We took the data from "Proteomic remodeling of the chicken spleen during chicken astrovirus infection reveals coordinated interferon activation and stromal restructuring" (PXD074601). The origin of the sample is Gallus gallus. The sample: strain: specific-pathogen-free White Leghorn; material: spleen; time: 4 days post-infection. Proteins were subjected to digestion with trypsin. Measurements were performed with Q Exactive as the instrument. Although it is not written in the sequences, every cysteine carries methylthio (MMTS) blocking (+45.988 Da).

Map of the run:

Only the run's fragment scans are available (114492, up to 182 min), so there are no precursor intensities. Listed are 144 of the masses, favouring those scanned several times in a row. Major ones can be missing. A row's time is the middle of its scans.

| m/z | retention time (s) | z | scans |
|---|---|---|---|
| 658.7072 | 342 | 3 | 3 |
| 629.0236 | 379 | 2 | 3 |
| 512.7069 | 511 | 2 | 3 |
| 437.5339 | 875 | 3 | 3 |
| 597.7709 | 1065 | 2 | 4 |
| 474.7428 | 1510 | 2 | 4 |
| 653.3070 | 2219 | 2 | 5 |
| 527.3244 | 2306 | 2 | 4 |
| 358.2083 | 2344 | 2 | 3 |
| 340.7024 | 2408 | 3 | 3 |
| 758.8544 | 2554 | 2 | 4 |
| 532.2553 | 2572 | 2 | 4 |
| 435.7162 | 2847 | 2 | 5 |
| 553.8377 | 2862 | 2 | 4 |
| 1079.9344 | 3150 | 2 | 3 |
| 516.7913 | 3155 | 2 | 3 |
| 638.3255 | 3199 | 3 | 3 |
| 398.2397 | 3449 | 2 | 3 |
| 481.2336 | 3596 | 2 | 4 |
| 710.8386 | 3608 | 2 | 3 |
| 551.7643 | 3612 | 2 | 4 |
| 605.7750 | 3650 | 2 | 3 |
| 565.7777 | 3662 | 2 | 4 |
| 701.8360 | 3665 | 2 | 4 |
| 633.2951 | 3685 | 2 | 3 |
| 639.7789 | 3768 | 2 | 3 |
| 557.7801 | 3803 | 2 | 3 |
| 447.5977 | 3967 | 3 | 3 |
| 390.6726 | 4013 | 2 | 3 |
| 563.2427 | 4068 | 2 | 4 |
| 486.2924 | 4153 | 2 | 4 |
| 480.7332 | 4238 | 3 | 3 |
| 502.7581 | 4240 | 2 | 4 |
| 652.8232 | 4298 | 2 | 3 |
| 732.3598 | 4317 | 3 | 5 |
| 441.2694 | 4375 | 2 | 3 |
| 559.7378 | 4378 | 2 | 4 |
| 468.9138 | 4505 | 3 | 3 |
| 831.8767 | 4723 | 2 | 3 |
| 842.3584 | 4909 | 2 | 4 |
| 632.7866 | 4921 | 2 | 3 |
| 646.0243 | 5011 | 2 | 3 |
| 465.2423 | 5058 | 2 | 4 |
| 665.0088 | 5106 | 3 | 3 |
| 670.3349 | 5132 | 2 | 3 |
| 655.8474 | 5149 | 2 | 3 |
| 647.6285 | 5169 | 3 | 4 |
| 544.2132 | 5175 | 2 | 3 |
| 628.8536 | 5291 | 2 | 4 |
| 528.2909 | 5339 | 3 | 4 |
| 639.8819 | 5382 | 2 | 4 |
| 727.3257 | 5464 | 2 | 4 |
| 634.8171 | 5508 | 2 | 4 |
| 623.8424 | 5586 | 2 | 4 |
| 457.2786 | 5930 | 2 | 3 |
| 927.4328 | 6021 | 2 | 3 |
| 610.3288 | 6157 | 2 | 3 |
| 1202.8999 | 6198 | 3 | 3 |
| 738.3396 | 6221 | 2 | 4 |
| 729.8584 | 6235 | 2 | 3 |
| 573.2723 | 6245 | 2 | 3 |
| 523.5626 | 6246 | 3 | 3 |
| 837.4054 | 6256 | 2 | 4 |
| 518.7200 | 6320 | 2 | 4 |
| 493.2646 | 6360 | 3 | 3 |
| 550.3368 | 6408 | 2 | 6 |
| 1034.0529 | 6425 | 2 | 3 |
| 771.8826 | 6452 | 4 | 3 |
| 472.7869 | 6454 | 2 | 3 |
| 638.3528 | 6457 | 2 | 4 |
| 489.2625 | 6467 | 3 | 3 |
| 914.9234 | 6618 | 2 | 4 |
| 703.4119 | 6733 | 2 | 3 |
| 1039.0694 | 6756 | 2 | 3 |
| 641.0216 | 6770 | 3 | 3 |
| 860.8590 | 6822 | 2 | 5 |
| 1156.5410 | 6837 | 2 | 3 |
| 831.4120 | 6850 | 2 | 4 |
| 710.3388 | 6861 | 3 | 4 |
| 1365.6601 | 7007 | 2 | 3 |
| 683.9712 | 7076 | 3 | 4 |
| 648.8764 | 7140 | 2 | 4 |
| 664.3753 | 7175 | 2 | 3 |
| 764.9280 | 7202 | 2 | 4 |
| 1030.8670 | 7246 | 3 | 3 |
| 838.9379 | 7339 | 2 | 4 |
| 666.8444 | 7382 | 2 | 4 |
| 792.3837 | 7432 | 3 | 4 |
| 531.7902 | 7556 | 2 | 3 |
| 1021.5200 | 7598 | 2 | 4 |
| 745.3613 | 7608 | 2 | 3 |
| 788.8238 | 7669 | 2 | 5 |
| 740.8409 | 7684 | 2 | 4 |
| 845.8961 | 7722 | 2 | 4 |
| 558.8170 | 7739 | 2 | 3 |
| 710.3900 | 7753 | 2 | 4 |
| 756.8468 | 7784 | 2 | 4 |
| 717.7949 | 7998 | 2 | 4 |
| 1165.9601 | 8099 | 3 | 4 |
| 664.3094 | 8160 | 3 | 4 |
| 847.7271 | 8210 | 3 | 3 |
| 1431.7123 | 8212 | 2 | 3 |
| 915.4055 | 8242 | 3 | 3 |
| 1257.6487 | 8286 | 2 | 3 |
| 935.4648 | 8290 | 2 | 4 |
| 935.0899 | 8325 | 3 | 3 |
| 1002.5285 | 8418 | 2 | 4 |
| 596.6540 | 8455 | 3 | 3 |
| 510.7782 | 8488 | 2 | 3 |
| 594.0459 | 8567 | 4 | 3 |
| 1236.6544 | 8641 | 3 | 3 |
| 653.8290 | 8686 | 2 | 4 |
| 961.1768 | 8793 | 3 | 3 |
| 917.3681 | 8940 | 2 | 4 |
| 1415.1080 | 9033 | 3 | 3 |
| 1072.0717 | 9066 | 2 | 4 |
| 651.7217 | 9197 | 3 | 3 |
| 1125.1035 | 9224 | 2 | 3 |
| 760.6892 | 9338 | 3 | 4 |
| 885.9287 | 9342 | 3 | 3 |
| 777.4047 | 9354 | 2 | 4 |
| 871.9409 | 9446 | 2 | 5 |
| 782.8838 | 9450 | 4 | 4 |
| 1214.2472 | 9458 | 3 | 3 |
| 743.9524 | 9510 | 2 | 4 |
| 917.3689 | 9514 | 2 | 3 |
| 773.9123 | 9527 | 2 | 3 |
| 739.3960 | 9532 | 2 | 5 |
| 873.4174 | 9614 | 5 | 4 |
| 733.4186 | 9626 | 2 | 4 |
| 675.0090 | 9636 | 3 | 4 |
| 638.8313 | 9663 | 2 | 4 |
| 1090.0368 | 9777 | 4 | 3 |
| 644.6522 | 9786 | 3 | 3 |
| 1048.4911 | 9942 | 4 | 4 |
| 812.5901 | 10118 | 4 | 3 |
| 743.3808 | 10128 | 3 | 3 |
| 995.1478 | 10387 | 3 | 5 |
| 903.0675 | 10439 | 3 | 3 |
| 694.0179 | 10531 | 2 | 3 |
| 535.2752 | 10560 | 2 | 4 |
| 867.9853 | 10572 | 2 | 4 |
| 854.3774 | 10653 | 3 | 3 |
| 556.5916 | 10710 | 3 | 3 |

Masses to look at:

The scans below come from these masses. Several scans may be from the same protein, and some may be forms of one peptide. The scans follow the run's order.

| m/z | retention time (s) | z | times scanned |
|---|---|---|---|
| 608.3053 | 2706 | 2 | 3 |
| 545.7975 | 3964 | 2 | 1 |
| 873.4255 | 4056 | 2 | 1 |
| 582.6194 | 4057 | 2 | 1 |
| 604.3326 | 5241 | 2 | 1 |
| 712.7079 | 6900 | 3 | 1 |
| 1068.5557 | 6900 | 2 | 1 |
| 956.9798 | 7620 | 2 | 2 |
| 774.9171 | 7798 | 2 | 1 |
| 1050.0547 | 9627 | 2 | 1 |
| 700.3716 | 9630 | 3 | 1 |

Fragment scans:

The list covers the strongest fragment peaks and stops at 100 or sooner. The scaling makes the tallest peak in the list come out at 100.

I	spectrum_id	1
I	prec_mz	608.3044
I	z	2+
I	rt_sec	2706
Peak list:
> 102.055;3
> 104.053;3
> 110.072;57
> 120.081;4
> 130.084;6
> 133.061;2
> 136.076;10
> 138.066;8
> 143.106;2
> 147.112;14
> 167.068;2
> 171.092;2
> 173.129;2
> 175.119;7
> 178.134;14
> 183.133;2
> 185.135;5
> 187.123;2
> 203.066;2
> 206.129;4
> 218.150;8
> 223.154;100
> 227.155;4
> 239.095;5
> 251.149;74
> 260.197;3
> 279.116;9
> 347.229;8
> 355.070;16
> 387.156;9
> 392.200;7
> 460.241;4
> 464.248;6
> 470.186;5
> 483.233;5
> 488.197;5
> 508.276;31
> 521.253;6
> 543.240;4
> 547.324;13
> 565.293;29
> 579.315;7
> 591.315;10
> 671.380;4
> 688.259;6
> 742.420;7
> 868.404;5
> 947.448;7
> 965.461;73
Peaks accounted for: 147.112 y1 +K, 260.197 y2 +L, 347.229 y3 +S, 579.315 y5 +TM, 868.404 y8 +SSD, 965.461 y9 +P, 483.233 y9++, 251.149 b2 +HL, 947.448 y9-H2O, 223.154 a2, 203.066 internal SD, 488.197 internal PSSDT, 104.053 Imm-M, 110.072 Imm-H
Leading candidate: HLPSSDTMSLK - 0.99

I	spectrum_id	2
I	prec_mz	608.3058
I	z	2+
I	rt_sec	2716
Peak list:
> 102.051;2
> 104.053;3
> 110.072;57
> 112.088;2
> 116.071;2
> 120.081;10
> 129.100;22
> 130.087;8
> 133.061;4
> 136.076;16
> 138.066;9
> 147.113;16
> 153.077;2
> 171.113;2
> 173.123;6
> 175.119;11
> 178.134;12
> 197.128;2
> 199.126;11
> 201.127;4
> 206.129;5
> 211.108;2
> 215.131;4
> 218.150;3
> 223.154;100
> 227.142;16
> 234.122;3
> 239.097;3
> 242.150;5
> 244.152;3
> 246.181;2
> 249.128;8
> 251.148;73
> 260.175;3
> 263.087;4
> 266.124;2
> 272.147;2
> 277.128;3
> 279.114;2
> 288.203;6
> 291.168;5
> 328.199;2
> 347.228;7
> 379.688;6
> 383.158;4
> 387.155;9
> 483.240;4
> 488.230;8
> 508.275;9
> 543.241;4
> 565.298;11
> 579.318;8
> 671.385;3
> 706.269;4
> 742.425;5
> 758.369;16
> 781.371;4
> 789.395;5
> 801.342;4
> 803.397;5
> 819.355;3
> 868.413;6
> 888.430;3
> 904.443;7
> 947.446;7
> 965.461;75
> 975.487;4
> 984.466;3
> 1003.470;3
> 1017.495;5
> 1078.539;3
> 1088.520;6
The same precursor as scan 1 and at about the same time. The peaks in common include that scan's b2, y1, y3, y5, y8, y9 and y9++.
Peaks accounted for: 147.113 y1 +K, 347.228 y3 +SL, 579.318 y5 +TM, 781.371 y7 +SD, 868.413 y8 +S, 965.461 y9 +P, 483.240 y9++, 1078.539 y10 +L, 251.148 b2 +HL, 130.087 y1-NH3, 947.446 y9-H2O, 223.154 a2, 104.053 Imm-M, 110.072 Imm-H
Leading candidate: HLPSSDTMSLK - 0.99

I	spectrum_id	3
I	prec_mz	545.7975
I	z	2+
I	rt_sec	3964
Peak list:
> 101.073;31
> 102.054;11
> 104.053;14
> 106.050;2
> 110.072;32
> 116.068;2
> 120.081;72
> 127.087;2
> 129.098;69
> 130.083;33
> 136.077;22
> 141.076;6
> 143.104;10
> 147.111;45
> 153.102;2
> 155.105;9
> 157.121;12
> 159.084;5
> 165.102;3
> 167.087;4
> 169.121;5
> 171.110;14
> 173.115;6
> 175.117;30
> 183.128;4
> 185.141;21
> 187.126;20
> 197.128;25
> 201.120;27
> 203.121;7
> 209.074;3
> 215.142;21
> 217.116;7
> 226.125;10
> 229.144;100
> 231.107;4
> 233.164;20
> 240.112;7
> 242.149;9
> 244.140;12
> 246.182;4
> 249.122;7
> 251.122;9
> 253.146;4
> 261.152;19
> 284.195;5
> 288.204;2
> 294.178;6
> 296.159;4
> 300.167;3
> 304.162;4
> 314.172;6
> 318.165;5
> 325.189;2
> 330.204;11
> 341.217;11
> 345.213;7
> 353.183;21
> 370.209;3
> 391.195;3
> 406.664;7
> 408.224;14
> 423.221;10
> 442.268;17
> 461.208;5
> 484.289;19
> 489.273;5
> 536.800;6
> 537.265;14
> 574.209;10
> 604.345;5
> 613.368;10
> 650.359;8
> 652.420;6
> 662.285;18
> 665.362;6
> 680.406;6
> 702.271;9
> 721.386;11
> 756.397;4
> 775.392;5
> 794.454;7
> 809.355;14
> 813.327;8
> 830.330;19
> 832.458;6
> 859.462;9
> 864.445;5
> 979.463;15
Peaks accounted for: 147.111 y1 +K, 261.152 y2 +N, 408.224 y3 +F, 537.265 y4 +E, 650.359 y5 +I, 721.386 y6 +A, 242.149 b2 +QL, 370.209 b3 +Q, 391.195 y3-NH3, 353.183 b3-NH3, 665.362 b6-H2O, 536.800 precursor-H2O++, 296.159 internal AIE-H2O, 314.172 internal AIE, 102.054 Imm-E, 120.081 Imm-F
Leading candidate: QLQAIEFNK - 0.99
Likely co-fragmented peptide: LRVDPVNFK/2 at m/z 544.32, with 294.178 y2, 484.289 b4, 604.345 y5, 680.406 b6, 794.454 b7

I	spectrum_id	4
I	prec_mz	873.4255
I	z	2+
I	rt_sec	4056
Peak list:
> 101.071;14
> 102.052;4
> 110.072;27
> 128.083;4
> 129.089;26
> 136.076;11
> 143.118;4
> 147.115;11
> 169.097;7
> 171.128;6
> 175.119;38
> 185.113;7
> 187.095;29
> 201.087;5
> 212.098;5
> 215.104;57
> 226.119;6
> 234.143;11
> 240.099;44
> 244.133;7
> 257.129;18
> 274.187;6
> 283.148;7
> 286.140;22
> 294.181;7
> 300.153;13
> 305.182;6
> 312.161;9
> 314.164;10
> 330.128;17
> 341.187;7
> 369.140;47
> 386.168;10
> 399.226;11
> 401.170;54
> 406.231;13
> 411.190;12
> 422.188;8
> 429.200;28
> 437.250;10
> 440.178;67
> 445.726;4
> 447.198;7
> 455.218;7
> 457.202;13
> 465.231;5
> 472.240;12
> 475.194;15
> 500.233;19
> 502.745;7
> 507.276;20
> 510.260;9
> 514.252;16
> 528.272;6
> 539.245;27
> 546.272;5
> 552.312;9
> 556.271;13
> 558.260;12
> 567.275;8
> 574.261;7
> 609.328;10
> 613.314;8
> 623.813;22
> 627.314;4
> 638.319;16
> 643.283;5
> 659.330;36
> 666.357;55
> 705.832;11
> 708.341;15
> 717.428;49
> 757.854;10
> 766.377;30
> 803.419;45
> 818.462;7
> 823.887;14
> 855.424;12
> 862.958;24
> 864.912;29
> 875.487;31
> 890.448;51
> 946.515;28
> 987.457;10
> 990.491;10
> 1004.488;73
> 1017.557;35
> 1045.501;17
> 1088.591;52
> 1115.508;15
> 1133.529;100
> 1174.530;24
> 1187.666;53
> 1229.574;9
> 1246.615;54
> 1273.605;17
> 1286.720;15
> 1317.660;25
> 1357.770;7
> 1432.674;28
Peaks accounted for: 175.119 y1 +R, 274.187 y2 +V, 437.250 y3 +Y, 609.328 y5 +AT, 666.357 y6 +G, 803.419 y7 +H, 890.448 y8 +S, 445.726 y8++, 1004.488 y9 +N, 502.745 y9++, 1133.529 y10 +E, 567.275 y10++, 1246.615 y11 +L, 623.813 y11++, 1317.660 y12 +A, 659.330 y12++, 1432.674 y13 +D, 766.377 y14++ +V, 823.887 y15++ +D, 215.104 b2 +VD, 429.200 b4 +VD, 500.233 b5 +A, 613.314 b6 +L, 987.457 y9-NH3, 1115.508 y10-H2O, 558.260 y10-H2O++, 1229.574 y11-NH3, 708.341 y13-NH3++, 757.854 y14-NH3++, 411.190 b4-H2O, 472.240 a5, 864.912 precursor-NH3++, 286.140 internal VDA, 300.153 internal DAL, 330.128 internal DVD, 399.226 internal VDAL, 110.072 Imm-H, 136.076 Imm-Y
Leading candidate: VDVDALENSHGATYVR - 0.99
Likely co-fragmented peptide: QQEAVVAAAGTPLTTASK/2 at m/z 871.97, with 234.143 y2, 305.182 y3, 386.168 b3, 406.231 y4, 457.202 b4, 507.276 y5, 556.271 b5, 818.462 y8, 875.487 y9, 946.515 y10, 1017.557 y11, 1088.591 y12, 1187.666 y13, 1357.770 y15

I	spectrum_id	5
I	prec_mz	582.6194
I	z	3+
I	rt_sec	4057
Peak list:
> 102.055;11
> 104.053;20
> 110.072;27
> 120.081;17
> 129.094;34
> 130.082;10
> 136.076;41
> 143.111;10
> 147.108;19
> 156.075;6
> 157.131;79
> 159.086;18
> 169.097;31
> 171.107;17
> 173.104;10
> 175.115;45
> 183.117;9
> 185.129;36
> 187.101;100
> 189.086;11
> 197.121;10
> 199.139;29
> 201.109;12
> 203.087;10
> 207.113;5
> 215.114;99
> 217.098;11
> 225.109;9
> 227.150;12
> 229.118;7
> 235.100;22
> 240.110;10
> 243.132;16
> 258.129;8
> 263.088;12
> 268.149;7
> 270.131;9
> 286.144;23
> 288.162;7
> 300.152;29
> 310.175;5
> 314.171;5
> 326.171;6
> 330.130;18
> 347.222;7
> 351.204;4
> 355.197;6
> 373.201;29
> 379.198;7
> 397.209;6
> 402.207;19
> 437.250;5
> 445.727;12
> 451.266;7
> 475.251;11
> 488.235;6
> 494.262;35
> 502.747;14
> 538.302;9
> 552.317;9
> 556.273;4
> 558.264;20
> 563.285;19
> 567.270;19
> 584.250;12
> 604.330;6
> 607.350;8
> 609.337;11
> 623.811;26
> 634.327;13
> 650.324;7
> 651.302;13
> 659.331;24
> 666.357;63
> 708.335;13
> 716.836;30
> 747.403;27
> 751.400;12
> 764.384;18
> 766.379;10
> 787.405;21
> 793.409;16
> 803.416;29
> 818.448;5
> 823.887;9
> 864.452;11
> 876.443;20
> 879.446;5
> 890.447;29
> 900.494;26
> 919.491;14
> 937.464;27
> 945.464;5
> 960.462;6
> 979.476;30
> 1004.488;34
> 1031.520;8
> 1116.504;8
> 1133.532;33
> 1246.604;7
Same neutral mass as scan 4, at another charge and at about the same time. Shared peaks include that scan's y9++, y10, y10++, y11, y11++, y12++, y14++ and y15++.
Peaks accounted for: 437.250 y3 +YVR, 538.302 y4 +T, 609.337 y5 +A, 666.357 y6 +G, 803.416 y7 +H, 402.207 y7++, 890.447 y8 +S, 445.727 y8++, 1004.488 y9 +N, 502.747 y9++, 1133.532 y10 +E, 567.270 y10++, 1246.604 y11 +L, 623.811 y11++, 659.331 y12++ +A, 716.836 y13++ +D, 766.379 y14++ +V, 823.887 y15++ +D, 314.171 b3 +VDV, 1116.504 y10-NH3, 558.264 y10-H2O++, 650.324 y12-H2O++, 708.335 y13-NH3++, 330.130 internal DVD, 102.055 Imm-E, 110.072 Imm-H, 136.076 Imm-Y
Leading candidate: VDVDALENSHGATYVR - 0.99

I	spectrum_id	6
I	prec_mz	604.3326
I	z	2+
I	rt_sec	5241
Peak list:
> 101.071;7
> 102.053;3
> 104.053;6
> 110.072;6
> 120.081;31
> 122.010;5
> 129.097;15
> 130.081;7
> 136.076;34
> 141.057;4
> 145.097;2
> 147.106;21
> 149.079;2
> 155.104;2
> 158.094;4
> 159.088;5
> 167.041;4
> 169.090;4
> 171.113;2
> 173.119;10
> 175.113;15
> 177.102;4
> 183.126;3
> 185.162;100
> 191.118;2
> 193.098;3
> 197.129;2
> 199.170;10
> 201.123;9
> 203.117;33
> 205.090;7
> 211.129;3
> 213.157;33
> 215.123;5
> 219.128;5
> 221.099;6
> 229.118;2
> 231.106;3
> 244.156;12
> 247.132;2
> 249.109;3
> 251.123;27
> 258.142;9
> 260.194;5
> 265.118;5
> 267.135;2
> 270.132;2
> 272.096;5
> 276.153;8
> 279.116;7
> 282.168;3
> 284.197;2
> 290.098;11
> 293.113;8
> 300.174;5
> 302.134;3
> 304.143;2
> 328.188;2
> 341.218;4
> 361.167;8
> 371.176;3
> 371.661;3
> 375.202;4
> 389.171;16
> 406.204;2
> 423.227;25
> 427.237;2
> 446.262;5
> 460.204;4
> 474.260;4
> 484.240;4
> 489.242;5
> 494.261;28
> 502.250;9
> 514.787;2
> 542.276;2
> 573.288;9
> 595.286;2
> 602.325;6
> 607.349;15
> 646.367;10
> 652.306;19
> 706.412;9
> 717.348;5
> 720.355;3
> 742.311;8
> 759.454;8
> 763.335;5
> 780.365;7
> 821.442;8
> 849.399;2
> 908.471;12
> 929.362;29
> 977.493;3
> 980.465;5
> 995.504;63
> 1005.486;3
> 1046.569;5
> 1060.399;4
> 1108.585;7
Peaks accounted for: 276.153 y2 +EK, 423.227 y3 +F, 494.261 y4 +A, 607.349 y5 +I, 706.412 y6 +V, 821.442 y7 +D, 908.471 y8 +S, 995.504 y9 +S, 1108.585 y10 +L, 213.157 b2 +VL, 502.250 b5 +SSD, 258.142 y2-H2O, 977.493 y9-H2O, 484.240 b5-H2O, 185.162 a2, 201.123 internal LS, 284.197 internal VIA, 290.098 internal SSD, 302.134 internal SDV, 328.188 internal DVI, 120.081 Imm-F
Leading candidate: VLSSDVIAFEK - 0.99

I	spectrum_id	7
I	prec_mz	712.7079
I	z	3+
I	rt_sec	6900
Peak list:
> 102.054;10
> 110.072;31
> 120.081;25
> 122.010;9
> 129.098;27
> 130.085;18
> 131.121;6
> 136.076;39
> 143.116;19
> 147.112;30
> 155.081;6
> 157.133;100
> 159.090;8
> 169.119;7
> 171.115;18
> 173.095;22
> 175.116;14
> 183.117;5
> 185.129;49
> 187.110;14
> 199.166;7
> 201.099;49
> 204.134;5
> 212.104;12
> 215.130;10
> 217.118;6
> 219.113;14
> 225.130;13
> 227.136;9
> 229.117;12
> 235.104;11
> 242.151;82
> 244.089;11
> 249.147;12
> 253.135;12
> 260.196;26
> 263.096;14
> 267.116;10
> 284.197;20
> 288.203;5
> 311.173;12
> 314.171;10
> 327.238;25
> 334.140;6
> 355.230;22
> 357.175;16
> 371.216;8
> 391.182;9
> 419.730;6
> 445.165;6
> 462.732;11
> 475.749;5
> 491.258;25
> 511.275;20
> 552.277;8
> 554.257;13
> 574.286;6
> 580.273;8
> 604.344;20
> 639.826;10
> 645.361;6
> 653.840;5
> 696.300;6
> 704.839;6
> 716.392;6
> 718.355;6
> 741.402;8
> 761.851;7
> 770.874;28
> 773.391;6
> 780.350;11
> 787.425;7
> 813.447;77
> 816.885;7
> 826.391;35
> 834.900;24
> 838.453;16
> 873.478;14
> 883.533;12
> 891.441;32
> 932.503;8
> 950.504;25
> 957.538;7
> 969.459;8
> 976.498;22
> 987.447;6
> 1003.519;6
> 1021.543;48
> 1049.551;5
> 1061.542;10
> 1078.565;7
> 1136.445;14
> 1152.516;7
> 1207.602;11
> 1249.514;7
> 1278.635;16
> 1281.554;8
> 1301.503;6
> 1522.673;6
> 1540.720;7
Peaks accounted for: 147.112 y1 +K, 260.196 y2 +I, 645.361 y6, 716.392 y7 +A, 813.447 y8 +P, 950.504 y9 +H, 475.749 y9++, 1078.565 y10 +Q, 1207.602 y11 +E, 1278.635 y12 +A, 639.826 y12++, 1540.720 y14 +DF, 770.874 y14++, 834.900 y15++ +Q, 891.441 y16++ +L, 976.498 y18++ +GL, 185.129 b2 +AI, 242.151 b3 +G, 355.230 b4 +L, 130.085 y1-NH3, 314.171 y6-H2O++, 932.503 y9-H2O, 1061.542 y10-NH3, 704.839 y13-NH3++, 826.391 y15-NH3++, 157.133 a2, 327.238 a4, 219.113 internal FA, 284.197 internal IGL, 334.140 internal DFA, 357.175 internal LQD, 554.257 internal PANAAE, 102.054 Imm-E, 110.072 Imm-H, 120.081 Imm-F
Leading candidate: AIGLLQDFAEQHPANAAEIK - 0.99

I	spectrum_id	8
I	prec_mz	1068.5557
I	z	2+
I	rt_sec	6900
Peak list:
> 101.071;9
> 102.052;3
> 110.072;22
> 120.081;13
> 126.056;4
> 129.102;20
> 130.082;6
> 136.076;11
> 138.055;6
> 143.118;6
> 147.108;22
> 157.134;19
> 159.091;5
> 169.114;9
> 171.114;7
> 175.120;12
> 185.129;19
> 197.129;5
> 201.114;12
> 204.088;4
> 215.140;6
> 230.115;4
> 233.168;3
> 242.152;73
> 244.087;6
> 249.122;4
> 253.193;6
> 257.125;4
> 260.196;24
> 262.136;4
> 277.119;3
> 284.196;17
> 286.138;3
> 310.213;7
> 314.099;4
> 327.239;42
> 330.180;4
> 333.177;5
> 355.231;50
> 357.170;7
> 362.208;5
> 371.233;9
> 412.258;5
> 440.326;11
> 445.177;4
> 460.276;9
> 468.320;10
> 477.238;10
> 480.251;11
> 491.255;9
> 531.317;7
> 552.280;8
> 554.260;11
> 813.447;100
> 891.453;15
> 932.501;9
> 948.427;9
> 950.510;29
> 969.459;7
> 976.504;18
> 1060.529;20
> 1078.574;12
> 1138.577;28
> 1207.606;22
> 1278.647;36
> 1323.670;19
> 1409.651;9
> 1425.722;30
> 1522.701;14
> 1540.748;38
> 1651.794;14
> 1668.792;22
The same neutral mass as scan 7, at another charge and at about the same time. Shared peaks include that scan's y8, y9, y10, y11, y12, y14, y16++ and y18++.
Peaks accounted for: 260.196 y2 +IK, 460.276 y4 +AE, 531.317 y5 +A, 813.447 y8 +PAN, 950.510 y9 +H, 1078.574 y10 +Q, 1207.606 y11 +E, 1278.647 y12 +A, 1425.722 y13 +F, 1540.748 y14 +D, 1668.792 y15 +Q, 891.453 y16++ +L, 976.504 y18++ +GL, 185.129 b2 +AI, 242.152 b3 +G, 355.231 b4 +L, 468.320 b5 +L, 1323.670 b12, 129.102 y1-H2O, 371.233 y3-H2O, 932.501 y9-H2O, 1522.701 y14-H2O, 1651.794 y15-NH3, 157.134 a2, 327.239 a4, 440.326 a5, 143.118 internal IG-CO, 171.114 internal IG, 257.125 internal ANA, 284.196 internal IGL, 412.258 internal GLLQ, 554.260 internal PANAAE, 101.071 Imm-Q, 110.072 Imm-H, 120.081 Imm-F
Leading candidate: AIGLLQDFAEQHPANAAEIK - 0.99

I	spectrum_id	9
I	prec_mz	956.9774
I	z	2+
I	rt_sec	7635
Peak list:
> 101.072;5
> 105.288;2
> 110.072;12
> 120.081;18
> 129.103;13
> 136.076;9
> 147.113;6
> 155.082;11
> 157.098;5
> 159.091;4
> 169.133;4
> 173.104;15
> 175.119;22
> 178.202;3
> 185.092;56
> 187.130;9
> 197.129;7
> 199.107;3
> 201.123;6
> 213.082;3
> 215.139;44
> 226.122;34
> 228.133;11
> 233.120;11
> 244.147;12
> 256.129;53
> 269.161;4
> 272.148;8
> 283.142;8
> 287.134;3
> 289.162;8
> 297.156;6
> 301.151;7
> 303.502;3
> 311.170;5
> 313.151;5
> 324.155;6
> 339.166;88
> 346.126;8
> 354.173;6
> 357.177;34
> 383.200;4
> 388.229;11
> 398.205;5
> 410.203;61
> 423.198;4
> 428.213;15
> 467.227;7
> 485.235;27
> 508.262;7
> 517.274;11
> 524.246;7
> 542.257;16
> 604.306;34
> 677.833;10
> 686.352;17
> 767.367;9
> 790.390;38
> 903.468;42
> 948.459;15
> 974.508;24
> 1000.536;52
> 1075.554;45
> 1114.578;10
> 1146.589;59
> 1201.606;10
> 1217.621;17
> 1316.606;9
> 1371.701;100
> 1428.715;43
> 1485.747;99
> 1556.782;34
Peaks accounted for: 175.119 y1 +R, 289.162 y2 +N, 388.229 y3 +V, 517.274 y4 +E, 604.306 y5 +S, 790.390 y6 +W, 903.468 y7 +L, 974.508 y8 +A, 1075.554 y9 +T, 1146.589 y10 +A, 1217.621 y11 +A, 1371.701 y13 +PG, 686.352 y13++, 1428.715 y14 +G, 1485.747 y15 +G, 1556.782 y16 +A, 185.092 b2 +(+42.01)-AA, 256.129 b3 +A, 357.177 b4 +T, 428.213 b5 +A, 485.235 b6 +G, 542.257 b7 +G, 767.367 b10 +PGA, 677.833 y13-NH3++, 339.166 b4-H2O, 410.203 b5-H2O, 467.227 b6-H2O, 524.246 b7-H2O, 157.098 a2, 228.133 a3, 948.459 precursor-NH3++, 155.082 internal GP, 283.142 internal AGGP, 287.134 internal TAGG, 297.156 internal PGAA, 301.151 internal ATAG, 398.205 internal PGAAT, 159.091 Imm-W
Leading candidate: (+42.01)-AAATAGGPGAATALWSEVNR - 0.99

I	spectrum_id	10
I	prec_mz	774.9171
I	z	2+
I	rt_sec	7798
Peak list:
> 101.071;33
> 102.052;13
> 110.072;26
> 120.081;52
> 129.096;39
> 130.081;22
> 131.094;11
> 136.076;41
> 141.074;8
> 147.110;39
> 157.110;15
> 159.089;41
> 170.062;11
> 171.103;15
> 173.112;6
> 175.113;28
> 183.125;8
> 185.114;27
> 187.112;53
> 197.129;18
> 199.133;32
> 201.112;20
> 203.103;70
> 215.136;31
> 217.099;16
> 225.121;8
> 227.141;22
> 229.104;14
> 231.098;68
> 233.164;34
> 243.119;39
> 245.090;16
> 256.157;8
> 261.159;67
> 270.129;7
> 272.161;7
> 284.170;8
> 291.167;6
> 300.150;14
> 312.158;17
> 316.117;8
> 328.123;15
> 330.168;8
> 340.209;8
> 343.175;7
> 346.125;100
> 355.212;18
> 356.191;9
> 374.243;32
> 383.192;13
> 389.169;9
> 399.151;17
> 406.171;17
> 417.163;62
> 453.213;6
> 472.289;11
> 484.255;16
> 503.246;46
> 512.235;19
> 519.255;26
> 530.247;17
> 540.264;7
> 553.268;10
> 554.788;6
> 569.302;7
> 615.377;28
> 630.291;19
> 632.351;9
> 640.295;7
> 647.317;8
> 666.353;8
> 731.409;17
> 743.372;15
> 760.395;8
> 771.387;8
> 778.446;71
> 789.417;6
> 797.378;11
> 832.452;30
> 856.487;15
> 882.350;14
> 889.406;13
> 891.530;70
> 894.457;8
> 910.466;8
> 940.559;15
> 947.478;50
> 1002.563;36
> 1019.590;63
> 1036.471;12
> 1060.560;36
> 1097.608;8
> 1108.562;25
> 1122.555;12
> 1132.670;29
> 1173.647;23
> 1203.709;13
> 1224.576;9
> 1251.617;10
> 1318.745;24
Peaks accounted for: 147.110 y1 +K, 615.377 y5, 778.446 y6 +Y, 891.530 y7 +L, 1019.590 y8 +Q, 1132.670 y9 +L, 1203.709 y10 +A, 1318.745 y11 +D, 231.098 b2 +TE, 346.125 b3 +D, 417.163 b4 +A, 530.247 b5 +L, 771.387 b7 +QL, 1002.563 y8-NH3, 399.151 b4-H2O, 512.235 b5-H2O, 640.295 b6-H2O, 203.103 a2, 389.169 a4, 316.117 internal EDA, 356.191 internal NQI, 406.171 internal YNQ, 519.255 internal QLYN, 101.071 Imm-Q, 136.076 Imm-Y
Leading candidate: TEDALQLYNQIIK - 0.99

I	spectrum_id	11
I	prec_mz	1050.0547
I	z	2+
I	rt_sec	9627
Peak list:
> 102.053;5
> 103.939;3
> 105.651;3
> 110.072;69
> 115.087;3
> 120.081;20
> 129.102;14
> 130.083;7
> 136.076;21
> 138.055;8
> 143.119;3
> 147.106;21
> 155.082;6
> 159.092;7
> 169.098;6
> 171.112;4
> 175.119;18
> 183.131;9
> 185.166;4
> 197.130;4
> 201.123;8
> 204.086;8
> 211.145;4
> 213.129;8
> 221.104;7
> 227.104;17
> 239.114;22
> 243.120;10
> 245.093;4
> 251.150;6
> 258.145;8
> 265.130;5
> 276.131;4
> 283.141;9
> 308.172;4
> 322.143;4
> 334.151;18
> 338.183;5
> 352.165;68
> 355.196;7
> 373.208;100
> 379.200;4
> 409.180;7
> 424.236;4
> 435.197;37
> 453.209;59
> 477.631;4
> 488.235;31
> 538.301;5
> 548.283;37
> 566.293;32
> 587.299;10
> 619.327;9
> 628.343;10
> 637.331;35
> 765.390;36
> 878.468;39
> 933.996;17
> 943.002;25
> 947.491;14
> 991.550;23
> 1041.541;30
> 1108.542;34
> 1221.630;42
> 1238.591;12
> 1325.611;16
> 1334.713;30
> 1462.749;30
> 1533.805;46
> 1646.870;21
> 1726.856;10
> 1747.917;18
Peaks accounted for: 373.208 y3 +PEK, 488.235 y4 +D, 587.299 y5 +V, 1108.542 y10, 1221.630 y11 +I, 1334.713 y12 +L, 1462.749 y13 +Q, 1533.805 y14 +A, 1646.870 y15 +L, 1747.917 y16 +T, 943.002 y17++ +H, 352.165 b3 +DVH, 453.209 b4 +T, 566.293 b5 +L, 637.331 b6 +A, 765.390 b7 +Q, 878.468 b8 +L, 991.550 b9 +I, 129.102 y1-H2O, 130.083 y1-NH3, 258.145 y2-H2O, 355.196 y3-H2O, 933.996 y17-H2O++, 334.151 b3-H2O, 435.197 b4-H2O, 548.283 b5-H2O, 619.327 b6-H2O, 1041.541 precursor-NH3++, 201.123 internal IS, 221.104 internal HT-H2O, 239.114 internal HT, 338.183 internal VHT, 110.072 Imm-H, 136.076 Imm-Y
Leading candidate: DVHTLAQLISAYSLVDPEK - 0.99

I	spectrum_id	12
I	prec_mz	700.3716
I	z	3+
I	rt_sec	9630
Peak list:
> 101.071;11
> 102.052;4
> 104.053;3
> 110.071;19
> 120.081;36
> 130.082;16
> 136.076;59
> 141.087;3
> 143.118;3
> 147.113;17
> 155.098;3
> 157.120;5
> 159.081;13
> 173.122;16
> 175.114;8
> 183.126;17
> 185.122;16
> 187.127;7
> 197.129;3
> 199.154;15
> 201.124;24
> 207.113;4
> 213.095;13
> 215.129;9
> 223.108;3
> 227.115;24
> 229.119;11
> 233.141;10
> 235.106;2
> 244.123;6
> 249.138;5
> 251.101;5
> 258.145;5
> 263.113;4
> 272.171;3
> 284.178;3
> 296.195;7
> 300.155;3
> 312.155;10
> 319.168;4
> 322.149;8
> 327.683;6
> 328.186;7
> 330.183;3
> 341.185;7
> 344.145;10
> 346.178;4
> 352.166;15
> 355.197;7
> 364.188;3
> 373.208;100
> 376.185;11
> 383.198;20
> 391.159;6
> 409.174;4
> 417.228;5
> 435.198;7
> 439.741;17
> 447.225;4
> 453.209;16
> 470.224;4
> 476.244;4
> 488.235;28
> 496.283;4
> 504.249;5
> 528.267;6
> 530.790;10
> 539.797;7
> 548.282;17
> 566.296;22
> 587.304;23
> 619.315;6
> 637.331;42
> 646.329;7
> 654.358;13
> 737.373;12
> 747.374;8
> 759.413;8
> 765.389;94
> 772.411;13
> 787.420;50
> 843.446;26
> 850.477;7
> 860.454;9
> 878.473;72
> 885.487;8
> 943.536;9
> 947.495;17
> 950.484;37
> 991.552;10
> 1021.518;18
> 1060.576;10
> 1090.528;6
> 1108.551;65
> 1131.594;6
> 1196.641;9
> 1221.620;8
The same neutral mass as scan 11, at another charge and at about the same time. The peaks in common include that scan's b6, b7, b8, b9, y3, y4, y5 and y10.
Peaks accounted for: 147.113 y1 +K, 373.208 y3 +PE, 488.235 y4 +D, 587.304 y5 +V, 787.420 y7 +SL, 950.484 y8 +Y, 1021.518 y9 +A, 1108.551 y10 +S, 352.166 b3 +DVH, 453.209 b4 +T, 566.296 b5 +L, 637.331 b6 +A, 319.168 b6++, 765.389 b7 +Q, 383.198 b7++, 878.473 b8 +L, 439.741 b8++, 991.552 b9 +I, 496.283 b9++, 539.797 b10++ +S, 258.145 y2-H2O, 355.197 y3-H2O, 470.224 y4-H2O, 435.198 b4-H2O, 548.282 b5-H2O, 619.315 b6-H2O, 747.374 b7-H2O, 1060.576 b10-H2O, 530.790 b10-H2O++, 850.477 a8, 201.124 internal IS, 207.113 internal AY-CO, 223.108 internal YS-CO, 235.106 internal AY, 251.101 internal YS, 312.155 internal VDP, 328.186 internal LVD, 346.178 internal YSL-H2O, 364.188 internal YSL, 409.174 internal SAYS, 101.071 Imm-Q, 110.071 Imm-H, 136.076 Imm-Y
Leading candidate: DVHTLAQLISAYSLVDPEK - 0.99

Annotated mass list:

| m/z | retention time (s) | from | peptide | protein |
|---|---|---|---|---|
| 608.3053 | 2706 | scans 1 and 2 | HLPSSDTMSLK | SRP72 |
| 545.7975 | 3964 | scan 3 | QLQAIEFNK | SRP72 |
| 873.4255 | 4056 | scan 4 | VDVDALENSHGATYVR | SRP72 |
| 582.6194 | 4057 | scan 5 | VDVDALENSHGATYVR | SRP72 |
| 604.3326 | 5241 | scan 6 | VLSSDVIAFEK | SRP72 |
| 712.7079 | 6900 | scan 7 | AIGLLQDFAEQHPANAAEIK | SRP72 |
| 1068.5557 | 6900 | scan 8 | AIGLLQDFAEQHPANAAEIK | SRP72 |
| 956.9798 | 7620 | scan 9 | (+42.01)-AAATAGGPGAATALWSEVNR | SRP72 |
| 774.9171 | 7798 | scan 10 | TEDALQLYNQIIK | SRP72 |
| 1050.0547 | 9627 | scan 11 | DVHTLAQLISAYSLVDPEK | SRP72 |
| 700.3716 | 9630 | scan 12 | DVHTLAQLISAYSLVDPEK | SRP72 |

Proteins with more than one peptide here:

- Scans 1, 2, 3, 4, 5, 6, 7, 8, 9, 10, 11 and 12: 8 peptides of Signal recognition particle subunit SRP72 (SRP72, A0A8V0XLE4). These scans cover residues 2-21, 75-85, 243-255, 303-311, 358-377, 481-499 and 506-532 of its 671 residues.